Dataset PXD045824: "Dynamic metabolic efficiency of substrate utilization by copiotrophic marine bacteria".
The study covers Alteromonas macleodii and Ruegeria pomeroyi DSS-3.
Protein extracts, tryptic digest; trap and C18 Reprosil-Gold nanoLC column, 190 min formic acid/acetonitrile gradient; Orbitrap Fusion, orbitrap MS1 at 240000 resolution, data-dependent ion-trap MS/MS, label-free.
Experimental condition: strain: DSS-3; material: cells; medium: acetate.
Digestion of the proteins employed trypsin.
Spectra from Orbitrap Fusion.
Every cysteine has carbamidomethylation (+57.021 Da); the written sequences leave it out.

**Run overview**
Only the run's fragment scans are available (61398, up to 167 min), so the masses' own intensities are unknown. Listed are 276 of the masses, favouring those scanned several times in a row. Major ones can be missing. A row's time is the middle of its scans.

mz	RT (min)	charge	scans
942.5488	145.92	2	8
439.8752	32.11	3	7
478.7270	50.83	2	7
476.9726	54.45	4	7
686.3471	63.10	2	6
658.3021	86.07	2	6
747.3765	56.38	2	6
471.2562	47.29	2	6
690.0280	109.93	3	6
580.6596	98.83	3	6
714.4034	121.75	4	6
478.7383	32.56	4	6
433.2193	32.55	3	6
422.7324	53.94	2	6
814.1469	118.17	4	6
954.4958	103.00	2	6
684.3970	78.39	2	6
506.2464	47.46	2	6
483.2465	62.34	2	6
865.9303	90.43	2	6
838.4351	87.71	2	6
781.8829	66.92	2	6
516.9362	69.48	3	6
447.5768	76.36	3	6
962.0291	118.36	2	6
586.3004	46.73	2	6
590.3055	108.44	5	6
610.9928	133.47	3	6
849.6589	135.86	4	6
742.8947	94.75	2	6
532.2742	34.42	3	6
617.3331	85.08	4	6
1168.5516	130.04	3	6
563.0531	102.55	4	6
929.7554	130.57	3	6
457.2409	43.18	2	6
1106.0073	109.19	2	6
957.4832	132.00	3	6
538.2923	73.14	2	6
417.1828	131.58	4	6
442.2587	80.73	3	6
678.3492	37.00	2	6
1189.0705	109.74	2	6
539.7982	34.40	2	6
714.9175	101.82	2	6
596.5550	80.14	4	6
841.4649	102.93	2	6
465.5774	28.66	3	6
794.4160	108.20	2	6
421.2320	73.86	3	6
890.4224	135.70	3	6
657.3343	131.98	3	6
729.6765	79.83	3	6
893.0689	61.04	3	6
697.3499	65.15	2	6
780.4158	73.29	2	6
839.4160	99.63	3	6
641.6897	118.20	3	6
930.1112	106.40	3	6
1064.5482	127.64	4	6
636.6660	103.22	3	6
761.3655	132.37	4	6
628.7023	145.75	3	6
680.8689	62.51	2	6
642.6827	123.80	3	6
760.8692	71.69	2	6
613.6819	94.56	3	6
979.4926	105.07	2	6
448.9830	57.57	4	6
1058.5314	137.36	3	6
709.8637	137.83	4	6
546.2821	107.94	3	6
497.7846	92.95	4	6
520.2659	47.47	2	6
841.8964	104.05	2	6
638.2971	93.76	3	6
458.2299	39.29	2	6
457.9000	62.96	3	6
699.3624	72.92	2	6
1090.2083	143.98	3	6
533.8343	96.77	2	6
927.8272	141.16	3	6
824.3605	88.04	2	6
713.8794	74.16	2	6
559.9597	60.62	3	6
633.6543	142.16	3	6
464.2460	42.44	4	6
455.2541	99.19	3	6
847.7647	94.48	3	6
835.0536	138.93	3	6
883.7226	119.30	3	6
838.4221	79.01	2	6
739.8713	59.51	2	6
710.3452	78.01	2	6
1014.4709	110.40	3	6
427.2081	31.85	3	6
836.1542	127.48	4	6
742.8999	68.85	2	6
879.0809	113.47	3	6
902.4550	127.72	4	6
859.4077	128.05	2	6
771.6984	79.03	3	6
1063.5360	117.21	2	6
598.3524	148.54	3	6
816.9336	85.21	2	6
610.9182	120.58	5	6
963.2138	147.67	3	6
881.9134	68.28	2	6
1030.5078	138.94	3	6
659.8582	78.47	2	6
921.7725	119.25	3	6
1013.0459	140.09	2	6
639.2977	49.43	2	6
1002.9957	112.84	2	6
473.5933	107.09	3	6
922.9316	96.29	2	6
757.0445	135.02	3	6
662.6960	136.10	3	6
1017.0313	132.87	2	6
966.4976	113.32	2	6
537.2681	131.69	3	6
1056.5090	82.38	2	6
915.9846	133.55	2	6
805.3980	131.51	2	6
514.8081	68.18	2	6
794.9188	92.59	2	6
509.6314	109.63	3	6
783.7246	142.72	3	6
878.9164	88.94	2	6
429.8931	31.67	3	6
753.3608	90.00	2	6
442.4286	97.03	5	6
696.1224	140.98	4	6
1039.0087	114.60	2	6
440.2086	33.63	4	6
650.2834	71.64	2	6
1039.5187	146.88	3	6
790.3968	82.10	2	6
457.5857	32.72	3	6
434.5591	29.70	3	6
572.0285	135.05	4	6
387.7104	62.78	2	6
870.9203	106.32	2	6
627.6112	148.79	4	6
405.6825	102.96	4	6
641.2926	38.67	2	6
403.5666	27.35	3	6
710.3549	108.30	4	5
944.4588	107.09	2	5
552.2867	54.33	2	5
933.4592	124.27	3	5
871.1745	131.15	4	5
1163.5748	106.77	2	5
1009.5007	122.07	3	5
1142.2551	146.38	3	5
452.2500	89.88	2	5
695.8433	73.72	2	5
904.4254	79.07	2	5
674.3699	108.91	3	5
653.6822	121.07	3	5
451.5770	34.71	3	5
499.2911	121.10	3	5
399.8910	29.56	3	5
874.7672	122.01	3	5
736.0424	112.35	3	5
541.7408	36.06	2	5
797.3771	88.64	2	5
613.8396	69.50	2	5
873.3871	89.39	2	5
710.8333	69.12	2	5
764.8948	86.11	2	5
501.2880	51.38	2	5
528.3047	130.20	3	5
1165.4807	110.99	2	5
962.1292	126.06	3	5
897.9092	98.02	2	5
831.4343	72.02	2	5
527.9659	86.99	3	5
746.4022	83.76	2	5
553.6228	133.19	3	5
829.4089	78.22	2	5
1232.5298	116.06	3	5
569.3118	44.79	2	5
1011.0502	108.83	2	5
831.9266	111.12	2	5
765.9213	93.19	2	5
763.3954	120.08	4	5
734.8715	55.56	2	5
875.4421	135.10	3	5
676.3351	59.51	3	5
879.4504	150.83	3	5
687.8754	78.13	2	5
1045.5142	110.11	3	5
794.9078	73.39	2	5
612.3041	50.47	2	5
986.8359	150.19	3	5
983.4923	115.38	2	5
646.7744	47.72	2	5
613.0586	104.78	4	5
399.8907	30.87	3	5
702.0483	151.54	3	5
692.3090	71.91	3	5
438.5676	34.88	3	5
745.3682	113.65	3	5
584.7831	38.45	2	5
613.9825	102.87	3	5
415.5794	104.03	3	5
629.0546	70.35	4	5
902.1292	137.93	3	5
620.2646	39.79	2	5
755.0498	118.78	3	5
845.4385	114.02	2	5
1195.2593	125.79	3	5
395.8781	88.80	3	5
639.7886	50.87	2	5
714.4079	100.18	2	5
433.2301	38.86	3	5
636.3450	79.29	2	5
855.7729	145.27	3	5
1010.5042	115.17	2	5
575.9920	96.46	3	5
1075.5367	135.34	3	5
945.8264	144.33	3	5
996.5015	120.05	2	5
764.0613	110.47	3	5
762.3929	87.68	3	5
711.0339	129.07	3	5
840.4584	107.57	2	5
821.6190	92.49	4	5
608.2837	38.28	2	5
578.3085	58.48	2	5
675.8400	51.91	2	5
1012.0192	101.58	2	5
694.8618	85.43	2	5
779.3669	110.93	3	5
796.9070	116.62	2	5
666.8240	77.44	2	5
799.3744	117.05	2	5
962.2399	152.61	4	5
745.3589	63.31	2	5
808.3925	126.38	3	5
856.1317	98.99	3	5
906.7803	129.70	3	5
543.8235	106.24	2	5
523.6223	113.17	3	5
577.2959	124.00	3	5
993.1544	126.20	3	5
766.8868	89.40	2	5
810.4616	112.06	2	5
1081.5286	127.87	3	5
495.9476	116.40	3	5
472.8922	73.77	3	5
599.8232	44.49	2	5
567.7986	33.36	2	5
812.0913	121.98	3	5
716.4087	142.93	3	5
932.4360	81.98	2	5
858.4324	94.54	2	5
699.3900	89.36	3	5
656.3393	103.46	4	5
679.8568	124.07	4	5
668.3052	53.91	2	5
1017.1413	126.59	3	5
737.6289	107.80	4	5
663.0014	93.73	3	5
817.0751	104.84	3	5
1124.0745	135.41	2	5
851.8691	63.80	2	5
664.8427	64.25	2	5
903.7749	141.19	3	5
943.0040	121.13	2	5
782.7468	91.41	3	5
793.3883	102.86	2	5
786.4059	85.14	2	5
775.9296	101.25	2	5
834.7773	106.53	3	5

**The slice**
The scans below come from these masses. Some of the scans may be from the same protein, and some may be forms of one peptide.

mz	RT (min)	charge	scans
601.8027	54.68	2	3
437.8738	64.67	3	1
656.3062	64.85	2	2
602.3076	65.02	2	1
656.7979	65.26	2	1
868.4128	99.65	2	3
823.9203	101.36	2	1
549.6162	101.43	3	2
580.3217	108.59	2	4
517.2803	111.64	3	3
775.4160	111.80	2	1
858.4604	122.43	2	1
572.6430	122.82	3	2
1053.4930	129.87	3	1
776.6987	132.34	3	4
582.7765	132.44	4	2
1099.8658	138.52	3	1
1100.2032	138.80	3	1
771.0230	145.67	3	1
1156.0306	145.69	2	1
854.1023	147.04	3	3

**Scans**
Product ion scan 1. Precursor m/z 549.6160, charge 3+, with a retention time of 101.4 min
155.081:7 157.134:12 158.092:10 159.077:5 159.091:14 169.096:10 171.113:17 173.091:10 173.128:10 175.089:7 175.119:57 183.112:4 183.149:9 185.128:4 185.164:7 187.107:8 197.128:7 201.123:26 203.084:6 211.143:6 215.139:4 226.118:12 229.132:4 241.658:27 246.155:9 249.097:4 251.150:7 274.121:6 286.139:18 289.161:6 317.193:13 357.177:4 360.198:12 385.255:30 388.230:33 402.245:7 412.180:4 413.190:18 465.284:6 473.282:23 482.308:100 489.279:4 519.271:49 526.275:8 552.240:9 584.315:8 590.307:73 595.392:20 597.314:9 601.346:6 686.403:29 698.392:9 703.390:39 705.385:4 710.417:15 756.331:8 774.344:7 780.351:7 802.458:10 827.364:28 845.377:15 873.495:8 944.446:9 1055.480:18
Leading candidate: VADIGCGTAVLAMAAAR (99%)
Protein: Ribosomal protein L11 methyltransferase (prmA, Q5LNT3)
Fragment annotation:
mz,ion
155.081,int. TA-H2O
157.134,int. LA-CO
158.092,y1-NH3
159.077,int. GT
171.113,b2
173.091,int. TA
175.089,int. AM-CO
175.119,y1
185.128,int. LA
203.084,int. AM
229.132,y2-NH3
246.155,y2
274.121,int. AMA
286.139,b3
317.193,y3
357.177,int. ADIG
388.230,y4
519.271,y5
590.307,y6
703.390,y7
756.331,b8-H2O
774.344,b8
802.458,y8
827.364,b9-H2O
845.377,b9
873.495,y9
944.446,b10

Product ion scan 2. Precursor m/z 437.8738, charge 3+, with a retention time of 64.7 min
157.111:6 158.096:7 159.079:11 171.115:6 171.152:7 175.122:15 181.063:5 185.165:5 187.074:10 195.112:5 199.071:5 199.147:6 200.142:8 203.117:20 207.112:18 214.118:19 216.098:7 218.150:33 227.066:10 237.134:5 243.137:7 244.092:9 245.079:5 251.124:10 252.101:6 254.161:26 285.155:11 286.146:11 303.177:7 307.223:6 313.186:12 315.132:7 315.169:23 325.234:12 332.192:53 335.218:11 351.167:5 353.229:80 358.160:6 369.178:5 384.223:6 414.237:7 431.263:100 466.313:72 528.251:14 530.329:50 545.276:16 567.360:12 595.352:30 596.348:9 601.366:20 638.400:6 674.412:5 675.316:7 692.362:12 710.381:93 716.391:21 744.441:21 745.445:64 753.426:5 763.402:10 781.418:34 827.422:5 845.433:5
Leading candidate: SFNEAAFNGAQR (90%)
Protein: Sugar ABC transporter, periplasmic sugar-binding protein (SPO0379, Q5LXG2)
Fragment annotation:
mz,ion
175.122,y1
207.112,a2
286.146,y2-NH3
303.177,y2
528.251,y5-NH3
545.276,y5
675.316,y6-NH3
Probably co-isolated: RPVLEDAVVNAK [z=3] - y2 218.150, b2 254.161, y3 332.192, b3 353.229, y4 431.263, b4 466.313, y5 530.329, b5 595.352, y6 601.366, b6 710.381, y7 716.391, b7 781.418, y8 845.433

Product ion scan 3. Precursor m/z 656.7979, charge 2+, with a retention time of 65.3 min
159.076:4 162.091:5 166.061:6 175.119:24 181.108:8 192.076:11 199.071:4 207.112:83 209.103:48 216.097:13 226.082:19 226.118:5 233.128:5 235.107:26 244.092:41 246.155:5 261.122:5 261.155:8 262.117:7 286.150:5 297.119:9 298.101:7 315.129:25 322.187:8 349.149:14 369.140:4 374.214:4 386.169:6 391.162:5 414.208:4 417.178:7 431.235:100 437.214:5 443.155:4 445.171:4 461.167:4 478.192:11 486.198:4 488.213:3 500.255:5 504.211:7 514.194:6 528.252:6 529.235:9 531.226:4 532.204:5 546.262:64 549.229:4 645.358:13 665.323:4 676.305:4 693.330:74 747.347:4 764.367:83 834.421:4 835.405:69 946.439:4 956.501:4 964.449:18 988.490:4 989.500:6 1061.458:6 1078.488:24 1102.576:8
Leading candidate: SFNEAAFN(+0.98)GAQR (99%)
Protein: Sugar ABC transporter, periplasmic sugar-binding protein (SPO0379, Q5LXG2)
Fragment annotation:
mz,ion
175.119,y1
207.112,a2
216.097,int. NE-CO
226.082,int. NE-H2O
235.107,b2
244.092,int. NE
262.117,int. FN
286.150,y2-NH3
297.119,int. NEA-H2O
315.129,int. NEA
349.149,b3
374.214,y3
386.169,int. NEAA
391.162,int. FNE
414.208,y4-NH3
431.235,y4
461.167,b4-NH3
478.192,b4
529.235,y5-NH3
532.204,b5-NH3
546.262,y5
549.229,b5
676.305,y6-NH3
693.330,y6
747.347,y7-NH3
764.367,y7
835.405,y8
946.439,y9-H2O
964.449,y9
1061.458,y10-NH3
1078.488,y10

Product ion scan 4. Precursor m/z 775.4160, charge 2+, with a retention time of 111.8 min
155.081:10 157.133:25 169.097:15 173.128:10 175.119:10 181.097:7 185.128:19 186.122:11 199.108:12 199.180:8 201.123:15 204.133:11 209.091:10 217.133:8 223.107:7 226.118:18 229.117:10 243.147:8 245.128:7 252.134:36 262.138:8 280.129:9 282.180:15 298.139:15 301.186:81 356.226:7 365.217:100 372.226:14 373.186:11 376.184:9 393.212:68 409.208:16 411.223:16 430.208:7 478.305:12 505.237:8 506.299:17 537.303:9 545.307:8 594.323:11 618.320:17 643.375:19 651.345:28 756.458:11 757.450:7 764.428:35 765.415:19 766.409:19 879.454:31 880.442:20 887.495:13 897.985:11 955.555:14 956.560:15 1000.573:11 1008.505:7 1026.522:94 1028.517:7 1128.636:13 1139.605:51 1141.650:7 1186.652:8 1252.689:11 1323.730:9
Leading candidate: EPALIFDLGGKFDK (99%)
Protein: Sugar ABC transporter, periplasmic sugar-binding protein (SPO0379, Q5LXG2)
Fragment annotation:
mz,ion
157.133,int. AL-CO
169.097,int. PA
185.128,int. AL
186.122,int. GK
199.108,a2
201.123,int. DL-CO
209.091,b2-H2O
229.117,int. DL
243.147,int. GGK
262.138,y2
280.129,b3-H2O
282.180,int. PAL
298.139,b3
356.226,int. LGGK
376.184,int. IFD
393.212,b4-H2O
409.208,y3
411.223,b4
506.299,b5-H2O
537.303,y4
594.323,y5
651.345,y6
764.428,y7
766.409,prec-H2O 2+
879.454,y8
1008.505,y9-H2O
1026.522,y9
1139.605,y10
1252.689,y11
1323.730,y12

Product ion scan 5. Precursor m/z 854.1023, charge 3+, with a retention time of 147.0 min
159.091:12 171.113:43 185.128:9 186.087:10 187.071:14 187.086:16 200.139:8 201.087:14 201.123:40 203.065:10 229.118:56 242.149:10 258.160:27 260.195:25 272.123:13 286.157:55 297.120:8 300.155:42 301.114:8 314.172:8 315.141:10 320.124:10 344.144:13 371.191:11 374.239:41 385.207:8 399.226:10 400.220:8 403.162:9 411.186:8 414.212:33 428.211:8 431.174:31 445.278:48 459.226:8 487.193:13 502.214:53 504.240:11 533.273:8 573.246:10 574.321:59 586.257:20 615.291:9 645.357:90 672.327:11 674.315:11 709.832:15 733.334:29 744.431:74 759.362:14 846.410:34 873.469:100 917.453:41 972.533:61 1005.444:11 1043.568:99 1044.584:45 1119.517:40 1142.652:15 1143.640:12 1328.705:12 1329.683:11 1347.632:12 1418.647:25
Leading candidate: VWQGDFLASDIDAVAVEVAEANLK (99%)
Protein: Ribosomal protein L11 methyltransferase (prmA, Q5LNT3)
Fragment annotation:
mz,ion
159.091,immonium W
171.113,int. AV
185.128,int. LA
186.087,int. QG
187.071,int. DA
201.087,int. AE
201.123,int. DI-CO
203.065,int. SD
229.118,int. DI
242.149,int. AVA
258.160,a2
260.195,y2
272.123,int. AEA
286.157,b2
300.155,int. IDA
301.114,int. QGD
314.172,y6-H2O 2+
320.124,int. GDF
344.144,int. DID
371.191,int. VAEA
374.239,y3
399.226,int. IDAV
414.212,b3
428.211,int. EANL
431.174,int. SDID
445.278,y4
487.193,int. WQGD
574.321,y5
586.257,b5
645.357,y6
733.334,b6
744.431,y7
846.410,b7
873.469,y8
917.453,b8
972.533,y9
1043.568,y10
1119.517,b10
1142.652,y11
1328.705,y13
1347.632,b12
1418.647,b13

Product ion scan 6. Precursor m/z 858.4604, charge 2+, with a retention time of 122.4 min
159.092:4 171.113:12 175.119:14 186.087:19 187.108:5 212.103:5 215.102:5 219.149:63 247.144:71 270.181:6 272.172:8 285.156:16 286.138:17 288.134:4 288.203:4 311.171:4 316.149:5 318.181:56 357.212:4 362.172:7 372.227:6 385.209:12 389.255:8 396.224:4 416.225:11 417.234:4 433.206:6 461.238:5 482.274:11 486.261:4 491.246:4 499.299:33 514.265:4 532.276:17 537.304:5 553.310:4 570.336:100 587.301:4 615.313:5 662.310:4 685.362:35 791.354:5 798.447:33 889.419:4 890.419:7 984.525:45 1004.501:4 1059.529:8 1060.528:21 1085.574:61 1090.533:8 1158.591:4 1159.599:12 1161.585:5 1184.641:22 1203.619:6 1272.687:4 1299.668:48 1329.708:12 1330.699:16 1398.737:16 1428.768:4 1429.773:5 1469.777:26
Leading candidate: FVAVDVTWLDAPNIR (99%)
Protein: Sugar ABC transporter, periplasmic sugar-binding protein (SPO0379, Q5LXG2)
Fragment annotation:
mz,ion
159.092,immonium W
171.113,int. VA
175.119,y1
187.108,int. VD-CO
212.103,int. PN
215.102,int. VD
219.149,a2
247.144,b2
270.181,int. VAV
286.138,int. AVD
288.134,int. TW
288.203,y2
316.149,int. DVT
318.181,b3
385.209,int. VAVD
396.224,int. APNI
482.274,y4-NH3
499.299,y4
514.265,b5-H2O
532.276,b5
553.310,y5-NH3
570.336,y5
685.362,y6
798.447,y7
984.525,y8
1085.574,y9
1184.641,y10
1299.668,y11
1398.737,y12
1469.777,y13

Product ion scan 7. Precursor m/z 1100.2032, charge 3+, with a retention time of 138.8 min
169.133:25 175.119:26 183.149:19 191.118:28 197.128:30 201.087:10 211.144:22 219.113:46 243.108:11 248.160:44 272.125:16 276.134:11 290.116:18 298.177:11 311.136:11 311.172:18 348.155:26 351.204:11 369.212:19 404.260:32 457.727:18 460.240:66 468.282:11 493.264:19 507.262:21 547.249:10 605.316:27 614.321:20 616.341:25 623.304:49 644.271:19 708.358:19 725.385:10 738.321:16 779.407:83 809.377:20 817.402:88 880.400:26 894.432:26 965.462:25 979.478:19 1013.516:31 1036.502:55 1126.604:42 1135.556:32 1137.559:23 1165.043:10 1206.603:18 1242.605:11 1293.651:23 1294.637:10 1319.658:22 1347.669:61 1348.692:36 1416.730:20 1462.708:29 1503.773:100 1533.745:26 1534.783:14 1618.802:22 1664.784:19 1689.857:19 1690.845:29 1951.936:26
Leading candidate: RFAEAGANPVITMGFAMADPLSAVAADYPDTK selected as M+1 (99%)
Protein: Sugar ABC transporter, periplasmic sugar-binding protein (SPO0379, Q5LXG2)
Fragment annotation:
mz,ion
243.108,int. GAN
248.160,y2
272.125,int. AEA
276.134,int. GFA
290.116,int. TMG
298.177,int. PLS
311.172,int. NPV
348.155,int. FAE
369.212,int. PLSA
457.727,b9 2+
460.240,y4
468.282,int. PLSAV
507.262,b10 2+
623.304,y5
708.358,b14 2+
817.402,b8
880.400,y8
979.478,y9
1013.516,b10
1126.604,b11
1347.669,y13
1462.708,y14
1533.745,y15
1664.784,y16

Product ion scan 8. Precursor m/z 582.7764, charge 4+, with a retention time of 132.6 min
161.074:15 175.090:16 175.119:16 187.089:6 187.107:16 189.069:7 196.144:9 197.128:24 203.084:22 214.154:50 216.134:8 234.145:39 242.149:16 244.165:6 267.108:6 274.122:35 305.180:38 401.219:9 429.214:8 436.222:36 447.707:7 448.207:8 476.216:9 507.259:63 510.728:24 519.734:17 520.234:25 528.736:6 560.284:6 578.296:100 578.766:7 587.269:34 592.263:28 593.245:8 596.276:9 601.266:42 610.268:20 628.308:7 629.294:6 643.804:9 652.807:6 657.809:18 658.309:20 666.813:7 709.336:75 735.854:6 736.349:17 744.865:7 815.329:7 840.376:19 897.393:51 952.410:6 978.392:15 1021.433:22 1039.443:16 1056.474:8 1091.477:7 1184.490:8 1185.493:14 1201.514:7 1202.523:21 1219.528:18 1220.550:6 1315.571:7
Leading candidate: QIGFAEHEGSYLVGMMAAMASK (99%)
Protein: Sugar ABC transporter, periplasmic sugar-binding protein (SPO0379, Q5LXG2)
Fragment annotation:
mz,ion
161.074,int. GM-CO
175.090,int. MA-CO
189.069,int. GM
203.084,int. MA
214.154,a2
216.134,y2-H2O
234.145,y2
242.149,b2
267.108,int. EH
274.122,int. MAA
305.180,y3
401.219,int. LVGM
429.214,b4-NH3
436.222,y4
447.707,b8-H2O 2+
448.207,b8-NH3 2+
476.216,b9-H2O 2+
507.259,y5
519.734,b10-H2O 2+
520.234,b10-NH3 2+
528.736,b10 2+
560.284,y6-H2O
578.296,y6
601.266,b11-H2O 2+
610.268,b11 2+
628.308,b6-H2O
629.294,b6-NH3
657.809,b12-H2O 2+
658.309,b12-NH3 2+
666.813,b12 2+
709.336,y7
735.854,b14-H2O 2+
736.349,b14-NH3 2+
744.865,b14 2+
840.376,y8
897.393,y9
952.410,b9-NH3
1039.443,b10-NH3
1056.474,b10
1091.477,b21 2+
1201.514,b11-H2O
1202.523,b11-NH3
1219.528,b11
1315.571,b12-NH3

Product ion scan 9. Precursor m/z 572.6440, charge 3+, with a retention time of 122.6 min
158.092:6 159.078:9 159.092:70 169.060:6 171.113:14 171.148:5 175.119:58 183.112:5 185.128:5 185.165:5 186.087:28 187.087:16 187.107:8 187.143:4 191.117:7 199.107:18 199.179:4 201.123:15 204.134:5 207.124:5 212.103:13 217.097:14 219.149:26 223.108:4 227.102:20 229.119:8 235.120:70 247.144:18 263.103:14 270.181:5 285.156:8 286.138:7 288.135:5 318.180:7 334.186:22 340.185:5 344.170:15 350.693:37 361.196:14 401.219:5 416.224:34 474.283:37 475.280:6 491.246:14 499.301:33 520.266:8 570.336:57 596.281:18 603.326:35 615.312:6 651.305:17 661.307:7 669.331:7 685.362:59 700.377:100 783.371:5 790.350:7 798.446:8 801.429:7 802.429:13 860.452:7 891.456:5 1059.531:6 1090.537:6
The same neutral mass as scan 6, at another charge and at about the same time. Recurring here: scan 6's b2, b3, y1, y4, y5, y6 and y7.
Leading candidate: FVAVDVTWLDAPNIR (99%)
Protein: Sugar ABC transporter, periplasmic sugar-binding protein (SPO0379, Q5LXG2)
Fragment annotation:
mz,ion
158.092,y1-NH3
159.092,immonium W
175.119,y1
219.149,a2
247.144,b2
270.181,int. VAV
286.138,int. AVD
318.180,b3
401.219,int. TWL
499.301,y4
570.336,y5
685.362,y6
798.446,y7
Probably co-isolated: ANVVGLVGLVENMPSGR [z=3] - b2 186.087, b3 285.156, y4 416.224, y6 661.307, y7 790.350, y10 1059.531

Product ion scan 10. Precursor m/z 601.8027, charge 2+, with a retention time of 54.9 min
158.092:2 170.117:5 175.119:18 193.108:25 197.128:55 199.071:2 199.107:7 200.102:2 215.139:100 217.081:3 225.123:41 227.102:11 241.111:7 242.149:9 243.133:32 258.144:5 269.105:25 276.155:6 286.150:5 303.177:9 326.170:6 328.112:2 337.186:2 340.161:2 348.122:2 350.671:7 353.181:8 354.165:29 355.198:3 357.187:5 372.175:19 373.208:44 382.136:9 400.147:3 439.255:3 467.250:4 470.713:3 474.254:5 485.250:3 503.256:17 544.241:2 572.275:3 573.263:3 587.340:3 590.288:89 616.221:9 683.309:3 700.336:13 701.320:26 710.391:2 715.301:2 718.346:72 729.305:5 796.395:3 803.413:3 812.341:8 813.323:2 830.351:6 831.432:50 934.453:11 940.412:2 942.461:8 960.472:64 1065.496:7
Leading candidate: EIELQSEAQR (99%)
Protein: Sugar ABC transporter, periplasmic sugar-binding protein (SPO0379, Q5LXG2)
Fragment annotation:
mz,ion
158.092,y1-NH3
175.119,y1
199.071,int. SE-H2O
200.102,int. AQ
215.139,a2
217.081,int. SE
225.123,b2-H2O
242.149,int. LQ
243.133,b2
286.150,y2-NH3
303.177,y2
350.671,y6-H2O 2+
354.165,b3-H2O
357.187,y3-NH3
372.175,b3
467.250,b4-H2O
485.250,y4-H2O
503.256,y4
572.275,y5-H2O
573.263,y5-NH3
590.288,y5
700.336,y6-H2O
701.320,y6-NH3
718.346,y6
831.432,y7
942.461,y8-H2O
960.472,y8
Probably co-isolated: HMMTDLTPEK [z=2] - b2 269.105, y2 276.155, y3 373.208, b3 400.147, y4 474.254, y5 587.340, b5 616.221, b6 729.305, y7 803.413, b7 830.351, y8 934.453, y9 1065.496

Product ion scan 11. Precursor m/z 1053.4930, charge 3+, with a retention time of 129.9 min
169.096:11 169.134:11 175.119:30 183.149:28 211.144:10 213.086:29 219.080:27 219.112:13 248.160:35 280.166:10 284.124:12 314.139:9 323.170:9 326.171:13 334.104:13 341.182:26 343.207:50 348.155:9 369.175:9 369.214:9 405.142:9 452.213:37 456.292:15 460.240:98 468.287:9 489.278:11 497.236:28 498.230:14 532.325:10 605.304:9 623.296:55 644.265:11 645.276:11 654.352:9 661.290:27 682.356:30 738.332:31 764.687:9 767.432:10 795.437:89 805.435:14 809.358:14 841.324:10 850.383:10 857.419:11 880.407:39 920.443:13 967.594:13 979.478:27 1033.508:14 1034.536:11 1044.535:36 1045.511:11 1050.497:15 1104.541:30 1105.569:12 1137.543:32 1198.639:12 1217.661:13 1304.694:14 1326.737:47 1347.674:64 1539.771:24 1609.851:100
Leading candidate: FAEAGANPVITMGFAM(+15.99)ADPLSAVAADYPDTK selected as M+1 (50%); or FAEAGANPVITM(+15.99)GFAMADPLSAVAADYPDTK selected as M+1 (35%)
The fragments leave the site open.
Protein: Sugar ABC transporter, periplasmic sugar-binding protein (SPO0379, Q5LXG2)
Fragment annotation for the first candidate:
mz,ion
219.112,b2
248.160,y2
284.124,int. ADP
326.171,int. DPL
334.104,int. M(+15.99)AD
348.155,b3
369.214,int. PLSA
405.142,int. AM(+15.99)AD
460.240,y4
605.304,y5-H2O
623.296,y5
644.265,b7-NH3
661.290,b7
738.332,y6
809.358,y7
857.419,b9
880.407,y8
979.478,y9
1050.497,y10
1137.543,y11
1347.674,y13

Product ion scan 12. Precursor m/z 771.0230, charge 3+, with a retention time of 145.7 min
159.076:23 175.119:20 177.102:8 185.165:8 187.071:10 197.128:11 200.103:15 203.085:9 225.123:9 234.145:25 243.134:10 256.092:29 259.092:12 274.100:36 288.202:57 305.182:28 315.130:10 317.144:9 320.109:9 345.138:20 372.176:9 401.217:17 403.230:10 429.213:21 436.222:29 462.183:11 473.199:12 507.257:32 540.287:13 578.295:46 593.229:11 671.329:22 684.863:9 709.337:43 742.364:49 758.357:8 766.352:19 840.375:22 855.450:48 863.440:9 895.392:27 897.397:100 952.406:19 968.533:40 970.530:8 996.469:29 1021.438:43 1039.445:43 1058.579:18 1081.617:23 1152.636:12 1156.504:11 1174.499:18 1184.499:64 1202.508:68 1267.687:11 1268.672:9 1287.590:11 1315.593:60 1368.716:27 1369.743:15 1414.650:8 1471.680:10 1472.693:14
Against scan 8, the neutral mass is about 17.03 Da lighter. Recurring here: that scan's y2, y3, y4, y5, y6, y7, y8 and y9. Shifted by that mass: scan 8's b2 to 225.123, b10 to 1039.445, b11 to 1202.508.
Leading candidate: (-17.03)-QIGFAEHEGSYLVGMMAAMASK (99%)
Protein: Sugar ABC transporter, periplasmic sugar-binding protein (SPO0379, Q5LXG2)
Fragment annotation:
mz,ion
187.071,int. EG
197.128,a2
203.085,int. MA
225.123,b2
234.145,y2
305.182,y3
320.109,int. GMM
401.217,a4
429.213,b4
436.222,y4
507.257,y5
578.295,y6
709.337,y7
766.352,b7
840.375,y8
895.392,b8
897.397,y9
952.406,b9
996.469,y10
1021.438,b10-H2O
1039.445,b10
1184.499,b11-H2O
1202.508,b11
1287.590,a12
1315.593,b12
1414.650,b13
1471.680,b14
1472.693,b14 13C
Probably co-isolated: ASDAQLEEVTDALLLAMHDLR [z=3] - b2 159.076, y1 175.119, y2 288.202, b4 345.138, y3 403.230, b5 473.199, y4 540.287, y5 671.329, y6 742.364, y7 855.450, y8 968.533, y9 1081.617, y11 1267.687

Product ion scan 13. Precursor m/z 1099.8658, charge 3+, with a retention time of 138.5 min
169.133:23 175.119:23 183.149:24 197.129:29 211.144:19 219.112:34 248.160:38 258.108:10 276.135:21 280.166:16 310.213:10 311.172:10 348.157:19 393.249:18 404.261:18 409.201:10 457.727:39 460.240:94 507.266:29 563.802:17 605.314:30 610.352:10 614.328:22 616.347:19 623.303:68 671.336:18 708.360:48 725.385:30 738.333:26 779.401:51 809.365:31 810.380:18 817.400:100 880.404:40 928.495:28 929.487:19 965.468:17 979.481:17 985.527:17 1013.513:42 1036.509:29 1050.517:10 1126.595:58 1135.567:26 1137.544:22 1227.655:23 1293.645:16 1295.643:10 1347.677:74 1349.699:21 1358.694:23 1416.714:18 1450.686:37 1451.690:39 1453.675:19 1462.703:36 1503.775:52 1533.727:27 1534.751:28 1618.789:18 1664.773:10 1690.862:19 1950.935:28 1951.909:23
Leading candidate: RFAEAGANPVITMGFAMADPLSAVAADYPDTK (99%)
Protein: Sugar ABC transporter, periplasmic sugar-binding protein (SPO0379, Q5LXG2)
Fragment annotation:
mz,ion
169.133,int. PV-CO
183.149,int. PL-CO
197.129,int. PV
211.144,int. PL
219.112,int. FA
248.160,y2
258.108,int. EAG
276.135,int. GFA
310.213,int. PVI
311.172,int. NPV
348.157,int. FAE
409.201,b8 2+
457.727,b9 2+
460.240,y4
507.266,b10 2+
563.802,b11 2+
605.314,b12-H2O 2+
614.328,b12 2+
623.303,y5
671.336,b13-NH3 2+
708.360,b14 2+
738.333,y6
809.365,y7
817.400,b8
880.404,y8
979.481,y9
985.527,a10
1013.513,b10
1050.517,y10
1126.595,b11
1137.544,y11
1227.655,b12
1347.677,y13
1358.694,b13
1453.675,y29-NH3 2+
1462.703,y14
1533.727,y15
1664.773,y16
1950.935,b19

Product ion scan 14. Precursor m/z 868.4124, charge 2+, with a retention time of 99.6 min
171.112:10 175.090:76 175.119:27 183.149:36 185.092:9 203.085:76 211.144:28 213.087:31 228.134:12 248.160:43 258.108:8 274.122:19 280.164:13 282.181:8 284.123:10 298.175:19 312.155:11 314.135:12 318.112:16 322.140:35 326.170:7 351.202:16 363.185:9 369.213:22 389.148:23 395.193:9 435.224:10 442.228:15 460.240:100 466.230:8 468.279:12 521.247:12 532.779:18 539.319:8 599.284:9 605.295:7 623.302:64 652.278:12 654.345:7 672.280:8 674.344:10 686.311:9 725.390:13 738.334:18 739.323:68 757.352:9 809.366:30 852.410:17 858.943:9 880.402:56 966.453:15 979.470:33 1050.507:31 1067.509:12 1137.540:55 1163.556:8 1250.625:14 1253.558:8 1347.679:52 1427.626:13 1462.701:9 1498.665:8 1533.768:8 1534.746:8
Against scan 13, this peptide measures about 1561.77 Da lighter. Shared peaks include that scan's y6, y7, y8, y9, y10, y11, y13 and y14.
Leading candidate: AMADPLSAVAADYPDTK (99%)
Protein: Sugar ABC transporter, periplasmic sugar-binding protein (SPO0379, Q5LXG2)
Fragment annotation:
mz,ion
171.112,int. AV
175.090,a2
183.149,int. PL-CO
185.092,int. DP-CO
203.085,b2
211.144,int. PL
213.087,int. DP
248.160,y2
258.108,int. AAD
274.122,b3
280.164,int. PLS-H2O
284.123,int. ADP
298.175,int. PLS
314.135,int. PDT
318.112,int. MAD
326.170,int. DPL
363.185,y3
369.213,int. PLSA
389.148,b4
442.228,y4-H2O
460.240,y4
468.279,int. PLSAV
539.319,int. PLSAVA
599.284,b6
605.295,y5-H2O
623.302,y5
674.344,y13 2+
686.311,b7
738.334,y6
757.352,b8
809.366,y7
880.402,y8
979.470,y9
1050.507,y10
1137.540,y11
1250.625,y12
1347.679,y13
1462.701,y14

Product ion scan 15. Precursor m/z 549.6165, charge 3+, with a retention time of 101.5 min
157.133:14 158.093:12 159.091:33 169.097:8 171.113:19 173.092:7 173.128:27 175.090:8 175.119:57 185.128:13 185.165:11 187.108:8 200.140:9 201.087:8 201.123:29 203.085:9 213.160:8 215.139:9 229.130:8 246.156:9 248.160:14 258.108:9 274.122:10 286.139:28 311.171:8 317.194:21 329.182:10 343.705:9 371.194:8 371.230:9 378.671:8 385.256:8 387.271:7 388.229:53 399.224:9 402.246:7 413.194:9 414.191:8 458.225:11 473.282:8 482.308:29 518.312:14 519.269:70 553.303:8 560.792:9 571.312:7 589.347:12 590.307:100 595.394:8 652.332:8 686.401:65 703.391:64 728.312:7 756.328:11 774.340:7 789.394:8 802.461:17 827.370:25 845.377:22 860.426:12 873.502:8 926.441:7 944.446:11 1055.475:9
Same precursor as scan 1 and at about the same time. Recurring here: scan 1's y2, y3, y4, y5, y6, y7, y8 and y9.
Leading candidate: VADIGCGTAVLAMAAAR (99%)
Protein: Ribosomal protein L11 methyltransferase (prmA, Q5LNT3)
Fragment annotation:
mz,ion
157.133,int. LA-CO
158.093,y1-NH3
171.113,b2
173.092,int. TA
175.090,int. AM-CO
175.119,y1
185.128,int. LA
185.165,int. VL-CO
203.085,int. AM
213.160,int. VL
229.130,y2-NH3
246.156,y2
274.122,int. AMA
286.139,b3
317.194,y3
329.182,int. GTAV
371.230,a4
388.229,y4
399.224,b4
519.269,y5
590.307,y6
703.391,y7
756.328,b8-H2O
774.340,b8
802.461,y8
827.370,b9-H2O
845.377,b9
873.502,y9
926.441,b10-H2O
944.446,b10

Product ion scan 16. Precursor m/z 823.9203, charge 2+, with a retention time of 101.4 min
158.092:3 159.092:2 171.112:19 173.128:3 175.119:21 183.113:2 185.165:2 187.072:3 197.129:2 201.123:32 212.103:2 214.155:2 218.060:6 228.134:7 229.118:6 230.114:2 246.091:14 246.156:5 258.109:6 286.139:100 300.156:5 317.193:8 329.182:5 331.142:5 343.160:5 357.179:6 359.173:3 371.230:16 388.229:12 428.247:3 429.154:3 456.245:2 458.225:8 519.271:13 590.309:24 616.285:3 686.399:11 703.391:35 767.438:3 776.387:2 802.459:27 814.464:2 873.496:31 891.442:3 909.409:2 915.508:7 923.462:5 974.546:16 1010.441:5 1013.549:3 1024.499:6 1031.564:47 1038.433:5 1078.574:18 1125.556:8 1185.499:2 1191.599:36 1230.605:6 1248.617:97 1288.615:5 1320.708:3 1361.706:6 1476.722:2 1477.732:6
Same neutral mass as scan 1, in a different charge state and at about the same time. Recurring here: scan 1's y2, y3, y4, y5, y6, y7, y8 and y9.
Leading candidate: VADIGCGTAVLAMAAAR (99%)
Protein: Ribosomal protein L11 methyltransferase (prmA, Q5LNT3)
Fragment annotation:
mz,ion
158.092,y1-NH3
171.112,b2
175.119,y1
187.072,int. AD
201.123,int. DI-CO
212.103,int. GTA-H2O
218.060,int. GC
229.118,int. DI
230.114,int. GTA
246.156,y2
286.139,b3
300.156,int. ADI
317.193,y3
329.182,int. GTAV
331.142,int. IGC
357.179,int. ADIG
388.229,y4
428.247,a5
456.245,b5
519.271,y5
590.309,y6
703.391,y7
802.459,y8
873.496,y9
974.546,y10
1013.549,y11-H2O
1031.564,y11
1191.599,y12
1230.605,y13-H2O
1248.617,y13
1361.706,y14
1476.722,y15
Probably co-isolated: MNIYTTFGTNDLTR [z=2] - b2 246.091, b3 359.173, y7 776.387, y8 923.462, y9 1024.499, y10 1125.556, y11 1288.615

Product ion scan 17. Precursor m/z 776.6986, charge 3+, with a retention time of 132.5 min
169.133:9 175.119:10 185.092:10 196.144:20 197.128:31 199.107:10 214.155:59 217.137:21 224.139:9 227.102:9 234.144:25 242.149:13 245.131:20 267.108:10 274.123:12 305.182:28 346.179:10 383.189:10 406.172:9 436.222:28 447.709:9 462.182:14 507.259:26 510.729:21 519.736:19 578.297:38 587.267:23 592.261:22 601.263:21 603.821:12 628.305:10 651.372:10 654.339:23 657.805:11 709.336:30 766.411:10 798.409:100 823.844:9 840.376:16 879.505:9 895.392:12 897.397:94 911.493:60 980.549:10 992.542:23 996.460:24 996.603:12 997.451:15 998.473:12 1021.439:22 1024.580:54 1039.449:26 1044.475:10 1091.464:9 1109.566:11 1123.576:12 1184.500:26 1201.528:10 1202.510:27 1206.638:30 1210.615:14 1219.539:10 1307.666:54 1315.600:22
Same neutral mass as scan 8, in a different charge state and at about the same time. Shared peaks include that scan's y2, y3, y4, y5, y6, y7, y8 and y9.
Leading candidate: QIGFAEHEGSYLVGMMAAMASK (99%)
Protein: Sugar ABC transporter, periplasmic sugar-binding protein (SPO0379, Q5LXG2)
Fragment annotation:
mz,ion
214.155,a2
224.139,b2-H2O
234.144,y2
242.149,b2
245.131,y5-H2O 2+
267.108,int. EH
274.123,int. MAA
305.182,y3
383.189,b7-H2O 2+
436.222,y4
447.709,b8-H2O 2+
507.259,y5
519.736,b10-H2O 2+
578.297,y6
601.263,b11-H2O 2+
628.305,b6-H2O
657.805,b12-H2O 2+
709.336,y7
840.376,y8
895.392,b8-NH3
897.397,y9
996.460,y10
1039.449,b10-NH3
1201.528,b11-H2O
1202.510,b11-NH3
1219.539,b11
1315.600,b12-NH3

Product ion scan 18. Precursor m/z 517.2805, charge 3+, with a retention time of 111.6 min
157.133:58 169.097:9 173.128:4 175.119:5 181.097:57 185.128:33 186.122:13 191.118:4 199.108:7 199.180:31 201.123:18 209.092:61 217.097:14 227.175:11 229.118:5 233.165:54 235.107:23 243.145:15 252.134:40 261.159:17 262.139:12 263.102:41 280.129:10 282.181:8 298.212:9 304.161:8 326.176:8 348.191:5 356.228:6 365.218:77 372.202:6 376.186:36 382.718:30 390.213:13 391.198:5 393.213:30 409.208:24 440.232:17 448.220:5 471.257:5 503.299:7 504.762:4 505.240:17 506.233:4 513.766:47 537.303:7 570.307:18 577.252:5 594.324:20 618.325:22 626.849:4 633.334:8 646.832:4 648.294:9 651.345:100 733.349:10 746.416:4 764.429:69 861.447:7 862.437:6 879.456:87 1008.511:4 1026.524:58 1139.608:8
The same neutral mass as scan 4, in a different charge state and at about the same time. Recurring here: that scan's y3, y4, y5, y6, y7, y8, y9 and y10.
Leading candidate: EPALIFDLGGKFDK (99%)
Protein: Sugar ABC transporter, periplasmic sugar-binding protein (SPO0379, Q5LXG2)
Fragment annotation:
mz,ion
157.133,int. AL-CO
169.097,int. PA
185.128,int. AL
186.122,int. GK
199.108,a2
199.180,int. LI-CO
201.123,int. DL-CO
209.092,b2-H2O
227.175,int. LI
229.118,int. DL
233.165,int. IF-CO
235.107,int. FD-CO
243.145,int. GGK
261.159,int. IF
262.139,y2
263.102,int. FD
280.129,b3-H2O
282.181,int. PAL
298.212,int. ALI
326.176,y6 2+
356.228,int. LGGK
376.186,int. IFD
382.718,y7 2+
390.213,int. GGKF
391.198,y3-H2O
393.213,b4-H2O
409.208,y3
440.232,y8 2+
448.220,int. GKFD
504.762,y9-H2O 2+
513.766,y9 2+
537.303,y4
570.307,y10 2+
594.324,y5
626.849,y11 2+
633.334,y6-H2O
651.345,y6
746.416,y7-H2O
764.429,y7
861.447,y8-H2O
862.437,y8-NH3
879.456,y8
1008.511,y9-H2O
1026.524,y9
1139.608,y10

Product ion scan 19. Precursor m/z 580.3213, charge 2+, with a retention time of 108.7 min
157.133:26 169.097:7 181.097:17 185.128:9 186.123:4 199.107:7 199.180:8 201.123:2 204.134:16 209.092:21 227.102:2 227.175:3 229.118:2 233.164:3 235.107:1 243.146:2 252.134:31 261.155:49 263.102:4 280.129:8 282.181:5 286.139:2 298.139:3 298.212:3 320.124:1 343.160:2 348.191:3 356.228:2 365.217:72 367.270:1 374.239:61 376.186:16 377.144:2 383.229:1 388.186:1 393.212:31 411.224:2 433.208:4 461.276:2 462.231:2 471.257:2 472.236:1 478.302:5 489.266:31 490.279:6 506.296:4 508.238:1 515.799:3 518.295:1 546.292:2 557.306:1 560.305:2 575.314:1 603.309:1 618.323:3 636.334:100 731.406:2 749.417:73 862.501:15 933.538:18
Relative to scan 4, this peptide measures about 390.19 Da lighter. The peaks in common include that scan's b3 and b4. Shifted by that mass: scan 4's y5 to 204.134 (y2 here), y6 to 261.155 (y3 here), y7 to 374.239 (y4 here), y8 to 489.266 (y5 here), y9 to 636.334 (y6 here).
Leading candidate: EPALIFDLGGK (99%)
Protein: Sugar ABC transporter, periplasmic sugar-binding protein (SPO0379, Q5LXG2)
Fragment annotation:
mz,ion
157.133,int. AL-CO
169.097,int. PA
185.128,int. AL
186.123,y2-H2O
199.107,a2
199.180,int. LI-CO
201.123,int. DL-CO
204.134,y2
209.092,b2-H2O
227.102,b2
227.175,int. LI
229.118,int. DL
235.107,int. FD-CO
243.146,y3-H2O
261.155,y3
263.102,int. FD
280.129,b3-H2O
282.181,int. PAL
286.139,int. DLG
298.139,b3
298.212,int. ALI
343.160,int. DLGG
356.228,y4-H2O
374.239,y4
376.186,int. IFD
383.229,a4
393.212,b4-H2O
411.224,b4
433.208,int. FDLG
471.257,y5-H2O
472.236,y5-NH3
489.266,y5
506.296,b5-H2O
515.799,y10 2+
618.323,y6-H2O
636.334,y6
731.406,y7-H2O
749.417,y7
862.501,y8
933.538,y9

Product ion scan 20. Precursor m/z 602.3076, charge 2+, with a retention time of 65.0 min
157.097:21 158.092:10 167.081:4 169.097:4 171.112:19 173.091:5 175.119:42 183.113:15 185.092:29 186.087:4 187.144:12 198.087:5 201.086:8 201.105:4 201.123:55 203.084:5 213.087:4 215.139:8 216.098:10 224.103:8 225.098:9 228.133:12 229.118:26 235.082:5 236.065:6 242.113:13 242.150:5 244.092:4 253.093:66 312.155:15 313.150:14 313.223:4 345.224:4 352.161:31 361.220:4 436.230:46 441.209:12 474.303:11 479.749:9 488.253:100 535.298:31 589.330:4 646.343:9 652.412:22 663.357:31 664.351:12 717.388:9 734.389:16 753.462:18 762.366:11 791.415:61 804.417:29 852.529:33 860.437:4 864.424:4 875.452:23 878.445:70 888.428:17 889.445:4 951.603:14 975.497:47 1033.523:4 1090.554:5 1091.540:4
Leading candidate: IDPSGAQVGGFR (99%)
Protein: Hydantoinase/oxoprolinase family protein (SPO3739, Q5LM25)
Fragment annotation:
mz,ion
157.097,int. VG
158.092,y1-NH3
167.081,int. PS-H2O
175.119,y1
185.092,int. PS
198.087,int. SGA-H2O
201.123,a2
213.087,int. DP
216.098,int. SGA
224.103,int. PSG-H2O
228.133,int. QV
229.118,b2
242.113,int. PSG
313.150,int. PSGA
436.230,y4
441.209,int. PSGAQ
488.253,y10 2+
535.298,y5
663.357,y6
734.389,y7
791.415,y8
860.437,y9-H2O
864.424,b10-H2O
878.445,y9
975.497,y10

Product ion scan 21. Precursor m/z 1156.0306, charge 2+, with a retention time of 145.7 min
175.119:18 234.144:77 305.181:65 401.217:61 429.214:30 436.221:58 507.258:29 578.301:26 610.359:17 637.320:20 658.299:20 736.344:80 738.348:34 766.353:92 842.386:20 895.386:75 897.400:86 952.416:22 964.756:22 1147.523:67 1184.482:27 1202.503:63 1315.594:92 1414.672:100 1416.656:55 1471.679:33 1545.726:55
Same neutral mass as scan 12, in a different charge state and at about the same time. The peaks in common include scan 12's b13, b14, y2, y3, y4, y5, y6 and y9.
Leading candidate: (-17.03)-QIGFAEHEGSYLVGMMAAMASK (99%)
Protein: Sugar ABC transporter, periplasmic sugar-binding protein (SPO0379, Q5LXG2)
Fragment annotation:
mz,ion
234.144,y2
305.181,y3
401.217,a4
429.214,b4
436.221,y4
507.258,y5
578.301,y6
658.299,b12 2+
736.344,b14 2+
766.353,b7
895.386,b8
897.400,y9
952.416,b9
1147.523,prec-NH3 2+
1184.482,b11-H2O
1202.503,b11
1315.594,b12
1414.672,b13
1416.656,y14
1471.679,b14
1545.726,y15

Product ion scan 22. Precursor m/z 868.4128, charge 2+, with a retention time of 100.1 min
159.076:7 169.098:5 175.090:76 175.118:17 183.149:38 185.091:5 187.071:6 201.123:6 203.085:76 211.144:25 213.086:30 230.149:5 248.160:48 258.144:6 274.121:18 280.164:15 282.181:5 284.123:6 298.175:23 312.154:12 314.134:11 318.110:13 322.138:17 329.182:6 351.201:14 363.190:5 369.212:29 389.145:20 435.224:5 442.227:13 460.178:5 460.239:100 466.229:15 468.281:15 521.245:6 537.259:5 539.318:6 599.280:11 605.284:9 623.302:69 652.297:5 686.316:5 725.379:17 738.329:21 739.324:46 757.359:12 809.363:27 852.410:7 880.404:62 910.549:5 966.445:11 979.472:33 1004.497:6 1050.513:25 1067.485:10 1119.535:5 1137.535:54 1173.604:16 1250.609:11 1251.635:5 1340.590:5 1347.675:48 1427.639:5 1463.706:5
The same precursor as scan 14 and at about the same time. Recurring here: that scan's y6, y7, y8, y9, y10, y11, y12 and y13.
Leading candidate: AMADPLSAVAADYPDTK (99%)
Protein: Sugar ABC transporter, periplasmic sugar-binding protein (SPO0379, Q5LXG2)
Fragment annotation:
mz,ion
159.076,int. SA
175.090,a2
183.149,int. PL-CO
185.091,int. DP-CO
187.071,int. AD
201.123,int. LS
203.085,b2
211.144,int. PL
213.086,int. DP
230.149,y2-H2O
248.160,y2
258.144,int. SAV
274.121,b3
280.164,int. PLS-H2O
284.123,int. ADP
298.175,int. PLS
314.134,int. PDT
318.110,int. MAD
329.182,int. SAVA
363.190,y3
369.212,int. PLSA
389.145,b4
442.227,y4-H2O
460.239,y4
468.281,int. PLSAV
539.318,int. PLSAVA
599.280,b6
605.284,y5-H2O
623.302,y5
686.316,b7
738.329,y6
757.359,b8
809.363,y7
880.404,y8
979.472,y9
1050.513,y10
1119.535,y11-H2O
1137.535,y11
1250.609,y12
1347.675,y13

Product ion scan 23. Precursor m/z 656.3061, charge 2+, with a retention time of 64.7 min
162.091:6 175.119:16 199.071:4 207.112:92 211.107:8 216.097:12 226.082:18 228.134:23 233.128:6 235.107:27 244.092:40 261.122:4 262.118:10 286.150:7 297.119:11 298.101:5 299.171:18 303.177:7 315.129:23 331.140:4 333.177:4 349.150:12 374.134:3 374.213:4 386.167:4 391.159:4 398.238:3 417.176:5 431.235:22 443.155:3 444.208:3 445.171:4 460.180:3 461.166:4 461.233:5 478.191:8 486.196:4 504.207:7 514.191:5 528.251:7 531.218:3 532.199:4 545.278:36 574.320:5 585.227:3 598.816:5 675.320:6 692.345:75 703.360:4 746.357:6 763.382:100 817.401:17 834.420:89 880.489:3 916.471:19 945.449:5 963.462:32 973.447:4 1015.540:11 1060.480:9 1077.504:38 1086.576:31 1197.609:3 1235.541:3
Same neutral mass as scan 2, in a different charge state and at about the same time. The peaks in common include that scan's y1, y2 and y5.
Leading candidate: SFNEAAFNGAQR (99%)
Protein: Sugar ABC transporter, periplasmic sugar-binding protein (SPO0379, Q5LXG2)
Fragment annotation:
mz,ion
175.119,y1
207.112,a2
216.097,int. NE-CO
226.082,int. NE-H2O
235.107,b2
244.092,int. NE
262.118,int. FN
286.150,y2-NH3
297.119,int. NEA-H2O
303.177,y2
315.129,int. NEA
331.140,b3-H2O
349.150,b3
374.213,y3
386.167,int. NEAA
391.159,int. FNE
431.235,y4
460.180,b4-H2O
461.166,b4-NH3
478.191,b4
528.251,y5-NH3
531.218,b5-H2O
532.199,b5-NH3
545.278,y5
675.320,y6-NH3
692.345,y6
746.357,y7-NH3
763.382,y7
834.420,y8
945.449,y9-H2O
963.462,y9
1060.480,y10-NH3
1077.504,y10

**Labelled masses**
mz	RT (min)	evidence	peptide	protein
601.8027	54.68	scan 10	EIELQSEAQR	Sugar ABC transporter, periplasmic sugar-binding protein (Q5LXG2)
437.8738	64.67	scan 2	SFNEAAFNGAQR	Sugar ABC transporter, periplasmic sugar-binding protein (Q5LXG2)
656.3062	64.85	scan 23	SFNEAAFNGAQR	Sugar ABC transporter, periplasmic sugar-binding protein (Q5LXG2)
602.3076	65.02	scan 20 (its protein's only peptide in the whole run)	IDPSGAQVGGFR	Hydantoinase/oxoprolinase family protein (Q5LM25) (rests on one peptide)
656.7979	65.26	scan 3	SFNEAAFN(+0.98)GAQR	Sugar ABC transporter, periplasmic sugar-binding protein (Q5LXG2)
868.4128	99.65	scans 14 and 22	AMADPLSAVAADYPDTK	Sugar ABC transporter, periplasmic sugar-binding protein (Q5LXG2)
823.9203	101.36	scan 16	VADIGCGTAVLAMAAAR	prmA
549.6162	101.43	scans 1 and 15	VADIGCGTAVLAMAAAR	prmA
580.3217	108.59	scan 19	EPALIFDLGGK	Sugar ABC transporter, periplasmic sugar-binding protein (Q5LXG2)
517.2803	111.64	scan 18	EPALIFDLGGKFDK	Sugar ABC transporter, periplasmic sugar-binding protein (Q5LXG2)
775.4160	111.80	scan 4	EPALIFDLGGKFDK	Sugar ABC transporter, periplasmic sugar-binding protein (Q5LXG2)
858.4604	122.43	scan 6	FVAVDVTWLDAPNIR	Sugar ABC transporter, periplasmic sugar-binding protein (Q5LXG2)
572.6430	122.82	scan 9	FVAVDVTWLDAPNIR	Sugar ABC transporter, periplasmic sugar-binding protein (Q5LXG2)
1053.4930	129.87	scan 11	FAEAGANPVITMGFAM(+15.99)ADPLSAVAADYPDTK selected as M+1 (site uncertain)	Sugar ABC transporter, periplasmic sugar-binding protein (Q5LXG2)
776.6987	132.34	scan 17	QIGFAEHEGSYLVGMMAAMASK	Sugar ABC transporter, periplasmic sugar-binding protein (Q5LXG2)
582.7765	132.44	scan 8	QIGFAEHEGSYLVGMMAAMASK	Sugar ABC transporter, periplasmic sugar-binding protein (Q5LXG2)
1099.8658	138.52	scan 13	RFAEAGANPVITMGFAMADPLSAVAADYPDTK	Sugar ABC transporter, periplasmic sugar-binding protein (Q5LXG2)
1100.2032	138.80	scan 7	RFAEAGANPVITMGFAMADPLSAVAADYPDTK selected as M+1	Sugar ABC transporter, periplasmic sugar-binding protein (Q5LXG2)
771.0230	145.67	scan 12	(-17.03)-QIGFAEHEGSYLVGMMAAMASK	Sugar ABC transporter, periplasmic sugar-binding protein (Q5LXG2)
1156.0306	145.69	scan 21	(-17.03)-QIGFAEHEGSYLVGMMAAMASK	Sugar ABC transporter, periplasmic sugar-binding protein (Q5LXG2)
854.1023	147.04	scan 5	VWQGDFLASDIDAVAVEVAEANLK	prmA

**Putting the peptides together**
- Scans 1, 5, 15 and 16: 2 peptides of Ribosomal protein L11 methyltransferase (prmA, Q5LNT3). These scans cover residues 152-192 of its 292 residues.
- Scans 2, 3, 4, 6, 7, 8, 9, 10, 11, 12, 13, 14, 17, 18, 19, 21, 22 and 23: 9 peptides of Sugar ABC transporter, periplasmic sugar-binding protein (SPO0379, Q5LXG2). These scans cover residues 24-49, 60-69 and 75-143 of its 332 residues.